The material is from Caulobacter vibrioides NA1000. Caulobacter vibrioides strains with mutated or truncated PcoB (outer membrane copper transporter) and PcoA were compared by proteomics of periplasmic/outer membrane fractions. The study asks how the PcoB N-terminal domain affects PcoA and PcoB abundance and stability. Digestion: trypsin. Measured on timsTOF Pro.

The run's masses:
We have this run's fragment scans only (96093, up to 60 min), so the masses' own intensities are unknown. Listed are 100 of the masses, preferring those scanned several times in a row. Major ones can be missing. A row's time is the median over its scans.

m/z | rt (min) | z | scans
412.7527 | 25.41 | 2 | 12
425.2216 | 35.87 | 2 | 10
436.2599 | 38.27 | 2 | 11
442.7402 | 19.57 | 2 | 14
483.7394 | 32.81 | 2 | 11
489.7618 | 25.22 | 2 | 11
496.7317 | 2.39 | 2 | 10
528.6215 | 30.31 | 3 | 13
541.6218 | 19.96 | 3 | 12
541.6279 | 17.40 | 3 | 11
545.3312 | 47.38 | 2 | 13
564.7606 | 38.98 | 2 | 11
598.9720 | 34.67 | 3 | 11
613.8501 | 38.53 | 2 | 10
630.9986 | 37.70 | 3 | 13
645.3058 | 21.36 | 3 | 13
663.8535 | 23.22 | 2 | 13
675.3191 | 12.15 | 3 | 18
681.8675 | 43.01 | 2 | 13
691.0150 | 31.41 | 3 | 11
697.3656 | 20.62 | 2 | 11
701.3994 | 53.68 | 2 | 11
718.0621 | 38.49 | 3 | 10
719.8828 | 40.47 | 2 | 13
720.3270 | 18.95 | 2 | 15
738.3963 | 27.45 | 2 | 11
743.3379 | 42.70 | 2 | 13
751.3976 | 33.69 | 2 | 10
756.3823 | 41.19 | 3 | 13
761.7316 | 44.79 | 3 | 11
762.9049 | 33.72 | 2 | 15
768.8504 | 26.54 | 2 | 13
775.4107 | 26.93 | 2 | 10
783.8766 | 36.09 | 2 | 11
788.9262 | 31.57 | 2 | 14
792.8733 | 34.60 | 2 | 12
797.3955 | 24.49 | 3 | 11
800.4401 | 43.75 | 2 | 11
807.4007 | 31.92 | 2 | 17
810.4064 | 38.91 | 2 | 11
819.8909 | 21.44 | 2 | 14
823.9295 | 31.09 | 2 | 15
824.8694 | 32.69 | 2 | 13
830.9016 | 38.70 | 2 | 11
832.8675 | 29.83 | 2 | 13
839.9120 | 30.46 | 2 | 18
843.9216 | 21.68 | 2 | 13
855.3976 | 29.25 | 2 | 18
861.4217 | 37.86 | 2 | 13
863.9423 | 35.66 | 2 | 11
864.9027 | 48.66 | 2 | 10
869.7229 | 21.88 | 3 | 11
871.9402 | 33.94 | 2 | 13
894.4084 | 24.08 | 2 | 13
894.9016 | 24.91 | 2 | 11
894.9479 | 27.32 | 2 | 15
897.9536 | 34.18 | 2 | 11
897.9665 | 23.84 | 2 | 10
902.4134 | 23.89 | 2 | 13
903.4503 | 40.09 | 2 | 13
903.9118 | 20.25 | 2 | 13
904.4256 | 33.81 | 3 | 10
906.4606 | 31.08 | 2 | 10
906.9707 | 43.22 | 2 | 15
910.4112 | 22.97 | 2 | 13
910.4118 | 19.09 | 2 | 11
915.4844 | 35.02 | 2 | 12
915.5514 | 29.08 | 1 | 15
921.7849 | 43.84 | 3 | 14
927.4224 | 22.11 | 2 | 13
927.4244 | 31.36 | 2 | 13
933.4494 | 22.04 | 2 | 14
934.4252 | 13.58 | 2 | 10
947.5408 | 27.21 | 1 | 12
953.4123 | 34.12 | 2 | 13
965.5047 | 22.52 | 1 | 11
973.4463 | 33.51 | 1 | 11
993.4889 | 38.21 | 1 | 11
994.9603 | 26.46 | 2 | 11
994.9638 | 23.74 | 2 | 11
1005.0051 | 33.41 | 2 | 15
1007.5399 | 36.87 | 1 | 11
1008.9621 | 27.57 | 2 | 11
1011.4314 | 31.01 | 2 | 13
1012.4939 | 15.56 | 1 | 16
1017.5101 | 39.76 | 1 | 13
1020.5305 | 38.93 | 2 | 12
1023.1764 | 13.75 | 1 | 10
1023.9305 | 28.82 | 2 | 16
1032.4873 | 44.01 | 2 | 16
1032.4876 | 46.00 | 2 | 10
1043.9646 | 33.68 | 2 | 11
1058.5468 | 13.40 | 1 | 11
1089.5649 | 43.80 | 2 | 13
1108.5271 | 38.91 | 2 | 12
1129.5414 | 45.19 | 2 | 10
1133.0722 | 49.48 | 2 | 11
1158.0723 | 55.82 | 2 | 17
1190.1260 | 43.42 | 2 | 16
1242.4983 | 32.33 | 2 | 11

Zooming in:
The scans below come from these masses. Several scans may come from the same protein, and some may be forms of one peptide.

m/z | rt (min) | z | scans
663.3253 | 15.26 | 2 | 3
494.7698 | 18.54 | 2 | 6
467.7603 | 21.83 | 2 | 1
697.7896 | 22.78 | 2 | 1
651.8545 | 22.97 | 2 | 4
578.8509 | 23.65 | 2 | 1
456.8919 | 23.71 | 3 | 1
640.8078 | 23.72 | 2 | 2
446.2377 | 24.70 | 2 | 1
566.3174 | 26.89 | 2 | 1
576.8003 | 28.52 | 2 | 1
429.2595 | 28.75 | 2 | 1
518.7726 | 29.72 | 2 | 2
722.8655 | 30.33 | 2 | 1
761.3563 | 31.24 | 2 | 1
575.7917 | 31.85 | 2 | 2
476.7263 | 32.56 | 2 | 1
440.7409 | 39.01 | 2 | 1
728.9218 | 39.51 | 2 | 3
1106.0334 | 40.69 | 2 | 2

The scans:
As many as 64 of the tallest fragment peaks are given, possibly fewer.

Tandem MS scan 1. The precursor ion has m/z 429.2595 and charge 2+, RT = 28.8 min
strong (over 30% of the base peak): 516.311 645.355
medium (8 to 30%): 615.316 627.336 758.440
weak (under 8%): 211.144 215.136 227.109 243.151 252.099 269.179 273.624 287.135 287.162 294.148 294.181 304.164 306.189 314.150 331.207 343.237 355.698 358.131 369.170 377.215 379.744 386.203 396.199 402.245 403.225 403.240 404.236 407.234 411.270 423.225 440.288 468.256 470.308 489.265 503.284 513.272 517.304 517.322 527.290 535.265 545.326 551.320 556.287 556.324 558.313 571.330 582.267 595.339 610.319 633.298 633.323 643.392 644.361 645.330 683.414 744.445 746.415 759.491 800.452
Peptide call: VLELVER (99%)
Marked peaks:
| m/z | ion |
|---|---|
| 287.135 | y2-NH3 |
| 304.164 | y2 |
| 386.203 | y3-NH3 |
| 403.225 | y3 |
| 516.311 | y4 |
| 627.336 | y5-H2O |
| 645.355 | y5 |
| 758.440 | y6 |

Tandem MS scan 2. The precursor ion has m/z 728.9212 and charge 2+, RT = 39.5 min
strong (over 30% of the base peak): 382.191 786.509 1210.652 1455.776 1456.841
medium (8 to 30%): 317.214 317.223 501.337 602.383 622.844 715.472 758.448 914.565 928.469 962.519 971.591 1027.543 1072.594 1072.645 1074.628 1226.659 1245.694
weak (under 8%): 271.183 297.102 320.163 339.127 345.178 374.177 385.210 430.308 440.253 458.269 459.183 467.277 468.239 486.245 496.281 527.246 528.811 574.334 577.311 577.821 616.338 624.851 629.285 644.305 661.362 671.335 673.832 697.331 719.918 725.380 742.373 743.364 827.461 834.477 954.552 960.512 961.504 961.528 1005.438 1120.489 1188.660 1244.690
Peptide call: LVGDTGQALTAIVAK (99%)
Marked peaks:
| m/z | ion |
|---|---|
| 317.214 | y3 |
| 385.210 | b4 |
| 430.308 | y4 |
| 468.239 | b5-H2O |
| 501.337 | y5 |
| 602.383 | y6 |
| 622.844 | y13++ |
| 671.335 | b7 |
| 715.472 | y7 |
| 719.918 | prec-H2O++ |
| 742.373 | b8 |
| 786.509 | y8 |
| 914.565 | y9 |
| 954.552 | y10-NH3 |
| 971.591 | y10 |
| 1027.543 | b11 |
| 1072.645 | y11 |
| 1226.659 | y13-H2O |
| 1244.690 | y13 |
| 1245.694 | y13 isotope |
| 1456.841 | prec |
Likely co-fragmented peptide: LMHISDALATLNR (2+), giving b3 382.191, y5 574.334, b6 697.331, y7 758.448, y9 960.512, y11 1210.652

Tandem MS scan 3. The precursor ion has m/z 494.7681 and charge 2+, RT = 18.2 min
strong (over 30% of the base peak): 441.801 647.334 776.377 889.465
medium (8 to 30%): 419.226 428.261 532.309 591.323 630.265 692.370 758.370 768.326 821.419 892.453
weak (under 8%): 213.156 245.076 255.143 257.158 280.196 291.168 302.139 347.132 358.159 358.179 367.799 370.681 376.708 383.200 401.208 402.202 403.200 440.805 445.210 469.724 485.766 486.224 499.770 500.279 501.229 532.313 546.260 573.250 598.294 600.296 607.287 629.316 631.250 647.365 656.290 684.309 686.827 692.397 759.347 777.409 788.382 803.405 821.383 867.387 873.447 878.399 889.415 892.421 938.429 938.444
Peptide call: VLEDIQSGK (99%)
Marked peaks:
| m/z | ion |
|---|---|
| 213.156 | b2 |
| 245.076 | internal-ED |
| 291.168 | y3 |
| 358.159 | internal-LED |
| 401.208 | y4-H2O |
| 402.202 | y4-NH3 |
| 419.226 | y4 |
| 485.766 | prec-H2O++ |
| 532.309 | y5 |
| 629.316 | y6-H2O |
| 647.334 | y6 |
| 758.370 | y7-H2O |
| 759.347 | y7-NH3 |
| 776.377 | y7 |
| 889.465 | y8 |

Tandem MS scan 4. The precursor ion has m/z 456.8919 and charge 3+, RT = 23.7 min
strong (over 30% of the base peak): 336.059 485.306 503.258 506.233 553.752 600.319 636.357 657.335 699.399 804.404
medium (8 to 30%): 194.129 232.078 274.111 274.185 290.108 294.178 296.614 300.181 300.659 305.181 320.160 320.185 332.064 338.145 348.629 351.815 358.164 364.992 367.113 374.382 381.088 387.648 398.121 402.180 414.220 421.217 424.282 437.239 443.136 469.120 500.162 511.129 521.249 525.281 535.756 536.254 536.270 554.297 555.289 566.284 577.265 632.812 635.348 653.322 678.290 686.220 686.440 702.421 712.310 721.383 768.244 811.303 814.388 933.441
Peptide call: NLAHEFGPDNVR (99%)
Marked peaks:
| m/z | ion |
|---|---|
| 274.185 | y2 |
| 300.659 | y5++ |
| 320.160 | y6-H2O++ |
| 338.145 | internal-AHE |
| 503.258 | y4 |
| 535.756 | y9++ |
| 536.254 | y9++ isotope |
| 600.319 | y5 |
| 657.335 | y6 |
| 804.404 | y7 |
| 933.441 | y8 |

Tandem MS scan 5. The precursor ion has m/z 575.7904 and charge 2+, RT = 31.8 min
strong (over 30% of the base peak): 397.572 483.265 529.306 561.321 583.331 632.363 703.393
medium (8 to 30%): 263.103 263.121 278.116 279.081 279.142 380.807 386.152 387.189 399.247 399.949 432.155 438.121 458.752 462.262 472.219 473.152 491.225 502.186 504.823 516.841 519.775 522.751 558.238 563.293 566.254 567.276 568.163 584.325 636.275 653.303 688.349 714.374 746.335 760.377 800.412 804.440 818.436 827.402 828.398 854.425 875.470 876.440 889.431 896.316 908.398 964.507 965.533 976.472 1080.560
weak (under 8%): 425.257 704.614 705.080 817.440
Peptide call: ADFNAAVDSLK (99%)
Marked peaks:
| m/z | ion |
|---|---|
| 462.262 | y4 |
| 502.186 | b5-NH3 |
| 561.321 | y5 |
| 567.276 | prec-NH3++ |
| 632.363 | y6 |
| 703.393 | y7 |
| 800.412 | y8-NH3 |
| 817.440 | y8 |
| 964.507 | y9 |

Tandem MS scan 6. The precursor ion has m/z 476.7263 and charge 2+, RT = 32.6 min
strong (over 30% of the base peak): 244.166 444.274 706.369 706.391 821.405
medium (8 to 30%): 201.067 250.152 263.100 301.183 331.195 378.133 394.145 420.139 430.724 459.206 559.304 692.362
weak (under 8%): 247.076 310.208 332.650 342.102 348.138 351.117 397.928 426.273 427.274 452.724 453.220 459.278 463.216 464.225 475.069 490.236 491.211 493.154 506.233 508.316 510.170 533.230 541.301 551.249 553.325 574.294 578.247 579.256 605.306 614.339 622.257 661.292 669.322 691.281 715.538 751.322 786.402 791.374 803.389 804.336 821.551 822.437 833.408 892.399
Peptide call: MDFDISPK (99%)
Marked peaks:
| m/z | ion |
|---|---|
| 244.166 | y2 |
| 247.076 | b2 |
| 331.195 | y3 |
| 378.133 | internal-DFD |
| 394.145 | b3 |
| 426.273 | y4-H2O |
| 444.274 | y4 |
| 491.211 | internal-DFDI |
| 541.301 | y5-H2O |
| 559.304 | y5 |
| 622.257 | b5 |
| 691.281 | b6-H2O |
| 706.369 | y6 |
| 803.389 | y7-H2O |
| 821.405 | y7 |

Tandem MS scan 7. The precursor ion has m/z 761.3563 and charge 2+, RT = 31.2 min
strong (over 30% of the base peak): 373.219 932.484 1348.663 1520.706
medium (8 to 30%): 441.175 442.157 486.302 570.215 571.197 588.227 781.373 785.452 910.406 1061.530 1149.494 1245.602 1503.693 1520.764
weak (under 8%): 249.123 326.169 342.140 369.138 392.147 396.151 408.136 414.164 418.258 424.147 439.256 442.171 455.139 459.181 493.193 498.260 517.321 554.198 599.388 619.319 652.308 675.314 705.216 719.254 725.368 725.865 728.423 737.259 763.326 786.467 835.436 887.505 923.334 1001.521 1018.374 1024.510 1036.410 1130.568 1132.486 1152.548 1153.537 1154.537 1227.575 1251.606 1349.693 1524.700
Peptide call: FEDEDTGEIIPTR (99%)
Marked peaks:
| m/z | ion |
|---|---|
| 249.123 | a2 |
| 373.219 | y3 |
| 392.147 | b3 |
| 486.302 | y4 |
| 599.388 | y5 |
| 719.254 | b6-H2O |
| 728.423 | y6 |
| 737.259 | b6 |
| 785.452 | y7 |
| 923.334 | b8 |
| 1001.521 | y9 |
| 1036.410 | b9 |
| 1130.568 | y10 |
| 1149.494 | b10 |
| 1227.575 | y11-H2O |
| 1245.602 | y11 |
Likely co-fragmented peptide: EGSNAEPGDFVIER (2+), giving b5 459.181, b6 588.227, y7 835.436, y8 932.484, y9 1061.530

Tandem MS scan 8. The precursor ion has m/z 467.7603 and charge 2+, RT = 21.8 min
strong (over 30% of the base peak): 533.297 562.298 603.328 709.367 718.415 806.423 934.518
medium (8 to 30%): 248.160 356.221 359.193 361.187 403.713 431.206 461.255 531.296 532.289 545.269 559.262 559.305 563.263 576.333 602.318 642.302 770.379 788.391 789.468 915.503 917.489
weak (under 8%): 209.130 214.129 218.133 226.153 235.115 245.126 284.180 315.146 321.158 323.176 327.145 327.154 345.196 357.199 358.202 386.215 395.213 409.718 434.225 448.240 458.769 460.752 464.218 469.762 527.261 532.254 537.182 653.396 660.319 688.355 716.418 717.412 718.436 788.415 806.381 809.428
Peptide call: KPFWQTK (99%)
Marked peaks:
| m/z | ion |
|---|---|
| 209.130 | b2-NH3 |
| 226.153 | b2 |
| 248.160 | y2 |
| 358.202 | y3-H2O |
| 359.193 | y3-NH3 |
| 403.713 | y6++ |
| 431.206 | internal-PFW |
| 545.269 | y4-NH3 |
| 559.262 | internal-PFWQ |
| 559.305 | b4 |
| 562.298 | y4 |
| 563.263 | internal-FWQT |
| 660.319 | internal-PFWQT |
| 709.367 | y5 |
| 788.415 | b6 |
| 806.423 | y6 |
| 934.518 | prec |

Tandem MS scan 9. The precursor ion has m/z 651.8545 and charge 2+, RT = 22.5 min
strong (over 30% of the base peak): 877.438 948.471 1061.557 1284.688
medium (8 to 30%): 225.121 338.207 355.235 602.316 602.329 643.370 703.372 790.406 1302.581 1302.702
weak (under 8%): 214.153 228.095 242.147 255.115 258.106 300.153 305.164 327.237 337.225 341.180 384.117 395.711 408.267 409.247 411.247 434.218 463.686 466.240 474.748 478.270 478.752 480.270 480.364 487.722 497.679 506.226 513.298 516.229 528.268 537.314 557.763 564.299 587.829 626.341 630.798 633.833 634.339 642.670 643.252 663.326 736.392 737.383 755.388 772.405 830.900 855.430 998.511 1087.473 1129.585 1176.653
Peptide call: QLIASSTAQVER (99%)
Marked peaks:
| m/z | ion |
|---|---|
| 214.153 | a2 |
| 225.121 | b2-NH3 |
| 242.147 | b2 |
| 327.237 | a3 |
| 337.225 | b3-H2O |
| 338.207 | b3-NH3 |
| 355.235 | b3 |
| 395.711 | y7++ |
| 408.267 | b4-H2O |
| 409.247 | b4-NH3 |
| 474.748 | y9++ |
| 513.298 | b5 |
| 587.829 | y11++ |
| 602.329 | y5 |
| 703.372 | y6 |
| 755.388 | b8-NH3 |
| 772.405 | b8 |
| 790.406 | y7 |
| 877.438 | y8 |
| 948.471 | y9 |
| 1061.557 | y10 |
| 1302.702 | prec |

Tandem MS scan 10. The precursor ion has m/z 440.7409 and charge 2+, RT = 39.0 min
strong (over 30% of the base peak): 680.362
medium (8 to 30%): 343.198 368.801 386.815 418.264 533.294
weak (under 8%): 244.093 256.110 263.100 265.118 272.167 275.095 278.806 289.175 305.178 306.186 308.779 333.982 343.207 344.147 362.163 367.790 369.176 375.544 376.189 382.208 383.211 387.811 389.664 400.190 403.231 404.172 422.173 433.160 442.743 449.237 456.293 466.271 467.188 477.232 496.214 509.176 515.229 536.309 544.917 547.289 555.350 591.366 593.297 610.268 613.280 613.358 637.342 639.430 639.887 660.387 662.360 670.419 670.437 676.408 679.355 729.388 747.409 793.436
Peptide call: SLFDLTGK (99%)
Marked peaks:
| m/z | ion |
|---|---|
| 305.178 | y3 |
| 418.264 | y4 |
| 477.232 | internal-FDLT |
| 533.294 | y5 |
| 662.360 | y6-H2O |
| 680.362 | y6 |
| 793.436 | y7 |

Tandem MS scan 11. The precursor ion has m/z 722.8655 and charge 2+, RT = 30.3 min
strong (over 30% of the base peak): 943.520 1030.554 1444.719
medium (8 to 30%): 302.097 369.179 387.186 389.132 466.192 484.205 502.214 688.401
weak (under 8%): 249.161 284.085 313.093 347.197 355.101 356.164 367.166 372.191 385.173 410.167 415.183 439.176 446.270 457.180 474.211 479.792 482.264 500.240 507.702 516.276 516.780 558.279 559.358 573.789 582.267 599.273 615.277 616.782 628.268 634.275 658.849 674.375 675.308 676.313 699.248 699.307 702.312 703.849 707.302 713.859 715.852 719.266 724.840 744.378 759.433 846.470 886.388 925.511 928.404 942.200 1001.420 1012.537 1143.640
Peptide call: EGDISPSAELVATR (99%)
Marked peaks:
| m/z | ion |
|---|---|
| 284.085 | b3-H2O |
| 302.097 | b3 |
| 385.173 | internal-PSAE |
| 387.186 | a4 |
| 415.183 | b4 |
| 446.270 | y4 |
| 484.205 | b5-H2O |
| 502.214 | b5 |
| 559.358 | y5 |
| 599.273 | b6 |
| 688.401 | y6 |
| 713.859 | prec-H2O++ |
| 759.433 | y7 |
| 846.470 | y8 |
| 886.388 | b9 |
| 925.511 | y9-H2O |
| 943.520 | y9 |
| 1012.537 | y10-H2O |
| 1030.554 | y10 |
| 1143.640 | y11 |

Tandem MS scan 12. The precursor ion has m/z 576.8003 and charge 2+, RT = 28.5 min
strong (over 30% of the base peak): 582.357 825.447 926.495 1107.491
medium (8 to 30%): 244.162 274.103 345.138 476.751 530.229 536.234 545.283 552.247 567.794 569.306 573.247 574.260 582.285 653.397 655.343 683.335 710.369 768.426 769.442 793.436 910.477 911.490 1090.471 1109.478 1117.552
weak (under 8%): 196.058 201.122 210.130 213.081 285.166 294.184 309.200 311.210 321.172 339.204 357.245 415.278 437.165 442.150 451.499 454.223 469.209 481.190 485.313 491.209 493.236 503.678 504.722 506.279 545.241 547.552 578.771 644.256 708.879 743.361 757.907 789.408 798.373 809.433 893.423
Peptide call: NQTVSELSFK (90%)
Marked peaks:
| m/z | ion |
|---|---|
| 294.184 | y2 |
| 567.794 | prec-H2O++ |
| 710.369 | y6 |
| 809.433 | y7 |
| 910.477 | y8 |

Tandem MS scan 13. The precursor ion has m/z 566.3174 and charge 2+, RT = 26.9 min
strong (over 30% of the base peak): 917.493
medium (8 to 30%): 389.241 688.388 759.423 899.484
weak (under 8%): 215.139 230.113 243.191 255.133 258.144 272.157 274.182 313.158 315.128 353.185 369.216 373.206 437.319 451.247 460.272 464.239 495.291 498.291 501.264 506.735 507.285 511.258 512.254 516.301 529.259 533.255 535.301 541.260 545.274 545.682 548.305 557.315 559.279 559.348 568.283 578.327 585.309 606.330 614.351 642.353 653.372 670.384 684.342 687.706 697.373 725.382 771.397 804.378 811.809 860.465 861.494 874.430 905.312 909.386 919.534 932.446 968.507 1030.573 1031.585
Peptide call: TIGTAEVALEK (99%)
Marked peaks:
| m/z | ion |
|---|---|
| 215.139 | b2 |
| 230.113 | internal-GTA |
| 258.144 | y2-H2O |
| 272.157 | b3 |
| 373.206 | b4 |
| 389.241 | y3 |
| 460.272 | y4 |
| 507.285 | y10-NH3++ |
| 557.315 | prec-H2O++ |
| 559.348 | y5 |
| 670.384 | y6-H2O |
| 688.388 | y6 |
| 725.382 | b8-H2O |
| 759.423 | y7 |
| 860.465 | y8 |
| 899.484 | y9-H2O |
| 917.493 | y9 |
| 1030.573 | y10 |
| 1031.585 | y10 isotope |

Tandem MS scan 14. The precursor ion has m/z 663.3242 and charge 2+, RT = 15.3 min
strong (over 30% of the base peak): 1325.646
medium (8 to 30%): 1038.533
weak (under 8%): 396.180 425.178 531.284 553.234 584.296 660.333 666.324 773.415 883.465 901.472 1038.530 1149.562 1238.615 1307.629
Peptide call: SAEHQIEEVGAR (99%)
Marked peaks:
| m/z | ion |
|---|---|
| 425.178 | b4 |
| 531.284 | y5 |
| 553.234 | b5 |
| 584.296 | y10++ |
| 660.333 | y6 |
| 666.324 | b6 |
| 773.415 | y7 |
| 883.465 | y8-H2O |
| 901.472 | y8 |
| 1038.533 | y9 |
| 1149.562 | y10-H2O |
| 1238.615 | y11 |
| 1325.646 | prec |

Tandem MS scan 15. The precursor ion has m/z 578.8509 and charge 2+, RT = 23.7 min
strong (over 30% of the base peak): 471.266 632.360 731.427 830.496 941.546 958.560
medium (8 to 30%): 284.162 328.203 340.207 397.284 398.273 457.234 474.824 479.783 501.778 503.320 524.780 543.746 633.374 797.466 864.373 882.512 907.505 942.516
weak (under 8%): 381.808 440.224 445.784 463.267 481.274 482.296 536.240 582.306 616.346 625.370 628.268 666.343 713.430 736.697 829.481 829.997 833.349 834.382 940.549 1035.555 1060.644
Peptide call: VVQVVEDLKK (99%)
Marked peaks:
| m/z | ion |
|---|---|
| 471.266 | y8-NH3++ |
| 479.783 | y8++ |
| 503.320 | y4 |
| 632.360 | y5 |
| 731.427 | y6 |
| 830.496 | y7 |
| 940.549 | y8-H2O |
| 958.560 | y8 |

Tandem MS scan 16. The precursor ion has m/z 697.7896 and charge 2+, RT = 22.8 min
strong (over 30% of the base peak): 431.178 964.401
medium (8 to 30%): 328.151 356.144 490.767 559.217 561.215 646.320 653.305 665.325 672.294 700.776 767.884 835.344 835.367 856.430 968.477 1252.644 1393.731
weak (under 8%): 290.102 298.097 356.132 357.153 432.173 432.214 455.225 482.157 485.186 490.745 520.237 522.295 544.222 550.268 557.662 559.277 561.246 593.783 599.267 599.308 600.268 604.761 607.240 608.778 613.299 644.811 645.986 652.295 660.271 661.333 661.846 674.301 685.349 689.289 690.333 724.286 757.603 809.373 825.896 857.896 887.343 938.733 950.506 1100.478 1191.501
Peptide call: DRGDDLYEPEEG (90%)
Marked peaks:
| m/z | ion |
|---|---|
| 356.144 | internal-EPE |
| 431.178 | y4 |
| 485.186 | internal-EPEE |
| 559.217 | b5 |
| 660.271 | b11++ |
| 672.294 | b6 |
| 689.289 | prec-NH3++ |
| 835.367 | b7 |
| 964.401 | b8 |

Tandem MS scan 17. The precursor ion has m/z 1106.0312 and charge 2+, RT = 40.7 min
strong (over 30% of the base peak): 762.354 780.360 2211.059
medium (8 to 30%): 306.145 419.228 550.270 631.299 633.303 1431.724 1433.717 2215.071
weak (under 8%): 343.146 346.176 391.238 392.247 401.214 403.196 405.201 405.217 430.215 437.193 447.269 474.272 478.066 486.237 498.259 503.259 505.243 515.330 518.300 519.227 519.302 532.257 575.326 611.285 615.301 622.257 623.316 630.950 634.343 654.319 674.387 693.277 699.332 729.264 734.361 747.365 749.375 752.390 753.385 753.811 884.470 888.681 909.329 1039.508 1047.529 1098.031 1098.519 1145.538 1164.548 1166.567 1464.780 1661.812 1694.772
Peptide call: SAFLMTEPAVASSDATNIETR (90%)
Marked peaks:
| m/z | ion |
|---|---|
| 306.145 | b3 |
| 391.238 | a4 |
| 401.214 | b4-H2O |
| 405.217 | y3 |
| 419.228 | b4 |
| 518.300 | y4 |
| 532.257 | b5-H2O |
| 550.270 | b5 |
| 615.301 | y5-NH3 |
| 623.316 | y12-H2O++ |
| 633.303 | b6-H2O |
| 762.354 | b7-H2O |
| 780.360 | b7 |
| 1047.529 | b10 |
| 1164.548 | y11 |
| 1431.724 | y14 |
| 1661.812 | y16 |
| 2211.059 | prec |

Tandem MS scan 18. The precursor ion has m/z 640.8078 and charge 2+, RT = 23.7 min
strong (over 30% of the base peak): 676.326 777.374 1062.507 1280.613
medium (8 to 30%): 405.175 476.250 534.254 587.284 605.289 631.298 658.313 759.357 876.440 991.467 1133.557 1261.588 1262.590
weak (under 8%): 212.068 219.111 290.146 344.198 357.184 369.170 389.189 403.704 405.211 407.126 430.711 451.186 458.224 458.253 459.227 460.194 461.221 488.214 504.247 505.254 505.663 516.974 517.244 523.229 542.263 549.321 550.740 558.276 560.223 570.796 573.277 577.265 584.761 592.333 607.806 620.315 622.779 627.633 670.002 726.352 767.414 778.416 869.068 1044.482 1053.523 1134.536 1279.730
Peptide call: FAADVTAAETER (99%)
Marked peaks:
| m/z | ion |
|---|---|
| 219.111 | b2 |
| 290.146 | b3 |
| 389.189 | y7++ |
| 405.175 | b4 |
| 405.211 | y3 |
| 476.250 | a5 |
| 504.247 | b5 |
| 534.254 | y4 |
| 558.276 | y11-H2O++ |
| 587.284 | b6-H2O |
| 605.289 | b6 |
| 658.313 | b7-H2O |
| 676.326 | b7 |
| 759.357 | y7-H2O |
| 777.374 | y7 |
| 876.440 | y8 |
| 991.467 | y9 |
| 1044.482 | y10-H2O |
| 1062.507 | y10 |
| 1133.557 | y11 |
| 1280.613 | prec |

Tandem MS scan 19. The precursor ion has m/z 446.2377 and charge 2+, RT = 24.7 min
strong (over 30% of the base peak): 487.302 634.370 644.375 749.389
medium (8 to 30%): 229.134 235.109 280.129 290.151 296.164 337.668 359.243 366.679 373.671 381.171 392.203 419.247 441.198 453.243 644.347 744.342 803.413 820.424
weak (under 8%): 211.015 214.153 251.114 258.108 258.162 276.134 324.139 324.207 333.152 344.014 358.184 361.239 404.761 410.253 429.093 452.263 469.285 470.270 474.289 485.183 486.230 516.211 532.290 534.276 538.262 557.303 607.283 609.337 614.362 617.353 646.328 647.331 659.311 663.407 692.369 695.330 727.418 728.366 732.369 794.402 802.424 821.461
Peptide call: AADFQLAR (99%)
Marked peaks:
| m/z | ion |
|---|---|
| 258.108 | b3 |
| 276.134 | internal-FQ |
| 359.243 | y3 |
| 470.270 | y4-NH3 |
| 487.302 | y4 |
| 516.211 | b5-NH3 |
| 617.353 | y5-NH3 |
| 634.370 | y5 |
| 646.328 | b6 |
| 732.369 | y6-NH3 |
| 749.389 | y6 |
| 802.424 | y7-H2O |
| 803.413 | y7-NH3 |
| 820.424 | y7 |

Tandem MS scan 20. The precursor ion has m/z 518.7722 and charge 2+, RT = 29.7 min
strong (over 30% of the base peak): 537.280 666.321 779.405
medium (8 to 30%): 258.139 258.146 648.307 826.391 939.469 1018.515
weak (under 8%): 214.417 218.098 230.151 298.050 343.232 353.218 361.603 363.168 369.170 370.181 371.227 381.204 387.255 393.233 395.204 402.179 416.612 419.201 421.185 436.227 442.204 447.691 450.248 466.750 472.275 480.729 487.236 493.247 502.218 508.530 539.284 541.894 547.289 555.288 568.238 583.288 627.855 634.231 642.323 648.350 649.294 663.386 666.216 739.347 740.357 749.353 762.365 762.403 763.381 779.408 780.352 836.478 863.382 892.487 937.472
Peptide call: SGIIETNFR (99%)
Marked peaks:
| m/z | ion |
|---|---|
| 230.151 | a3 |
| 258.146 | b3 |
| 343.232 | a4 |
| 353.218 | b4-H2O |
| 363.168 | internal-TNF |
| 371.227 | b4 |
| 381.204 | y6-H2O++ |
| 419.201 | y3-NH3 |
| 436.227 | y3 |
| 466.750 | y8-NH3++ |
| 537.280 | y4 |
| 648.307 | y5-H2O |
| 649.294 | y5-NH3 |
| 666.321 | y5 |
| 779.405 | y6 |
| 892.487 | y7 |

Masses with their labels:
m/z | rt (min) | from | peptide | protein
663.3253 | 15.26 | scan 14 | SAEHQIEEVGAR | ilvC
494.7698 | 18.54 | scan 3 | VLEDIQSGK | ilvC
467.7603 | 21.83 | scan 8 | KPFWQTK | CCNA_03385
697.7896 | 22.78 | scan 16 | DRGDDLYEPEEG | CCNA_03385
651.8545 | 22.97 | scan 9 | QLIASSTAQVER | Methyl-accepting chemotaxis protein (A0A0H3C7A0)
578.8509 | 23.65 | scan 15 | VVQVVEDLKK | Acyl-CoA dehydrogenase (A0A0H3C5E8)
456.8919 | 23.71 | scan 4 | NLAHEFGPDNVR | D-xylose 1-dehydrogenase (A0A0H3CCJ8)
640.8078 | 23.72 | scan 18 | FAADVTAAETER | Methyl-accepting chemotaxis protein (A0A0H3C7A0)
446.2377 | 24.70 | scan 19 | AADFQLAR | D-xylose 1-dehydrogenase (A0A0H3CCJ8)
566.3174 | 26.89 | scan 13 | TIGTAEVALEK | Acyl-CoA dehydrogenase (A0A0H3C5E8)
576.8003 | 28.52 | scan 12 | NQTVSELSFK | CCNA_03385
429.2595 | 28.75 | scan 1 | VLELVER | AcrR-family transcriptional regulator (A0A0H3C6V4)
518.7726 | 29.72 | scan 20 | SGIIETNFR | ilvC
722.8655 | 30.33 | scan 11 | EGDISPSAELVATR | AcrR-family transcriptional regulator (A0A0H3C6V4)
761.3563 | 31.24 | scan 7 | FEDEDTGEIIPTR | CCNA_03385
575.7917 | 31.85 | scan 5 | ADFNAAVDSLK | Methyl-accepting chemotaxis protein (A0A0H3C7A0)
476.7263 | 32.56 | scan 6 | MDFDISPK | Acyl-CoA dehydrogenase (A0A0H3C5E8)
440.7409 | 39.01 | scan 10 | SLFDLTGK | D-xylose 1-dehydrogenase (A0A0H3CCJ8)
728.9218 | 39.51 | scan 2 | LVGDTGQALTAIVAK | Methyl-accepting chemotaxis protein (A0A0H3C7A0)
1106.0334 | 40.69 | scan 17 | SAFLMTEPAVASSDATNIETR | Acyl-CoA dehydrogenase (A0A0H3C5E8)

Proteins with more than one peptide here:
- Scans 1 and 11: 2 peptides of AcrR-family transcriptional regulator (CCNA_01235, A0A0H3C6V4). These scans cover residues 45-58 and 105-111 of its 210 residues.
- Scans 2, 5, 9 and 18: 4 peptides of Methyl-accepting chemotaxis protein (CCNA_01727, A0A0H3C7A0). These scans cover residues 128-139, 189-199, 354-365 and 369-383 of its 501 residues.
- Scans 3, 14 and 20: 3 peptides of Ketol-acid reductoisomerase (NADP(+)) (ilvC, B8GXW2). These scans cover residues 177-185, 278-286 and 309-320 of its 339 residues.
- Scans 4, 10 and 19: 3 peptides of D-xylose 1-dehydrogenase (CCNA_03172, A0A0H3CCJ8). These scans cover residues 2-9 and 165-184 of its 254 residues.
- Scans 6, 13, 15 and 17: 4 peptides of Acyl-CoA dehydrogenase (CCNA_00726, A0A0H3C5E8). These scans cover residues 1-8, 45-54, 144-164 and 281-291 of its 435 residues.
- Scans 7, 8, 12 and 16: 4 peptides of UPF0260 protein CCNA_03385 (CCNA_03385, B8H4M6). These scans cover residues 5-11, 36-48, 126-135 and 151-162 of its 162 residues.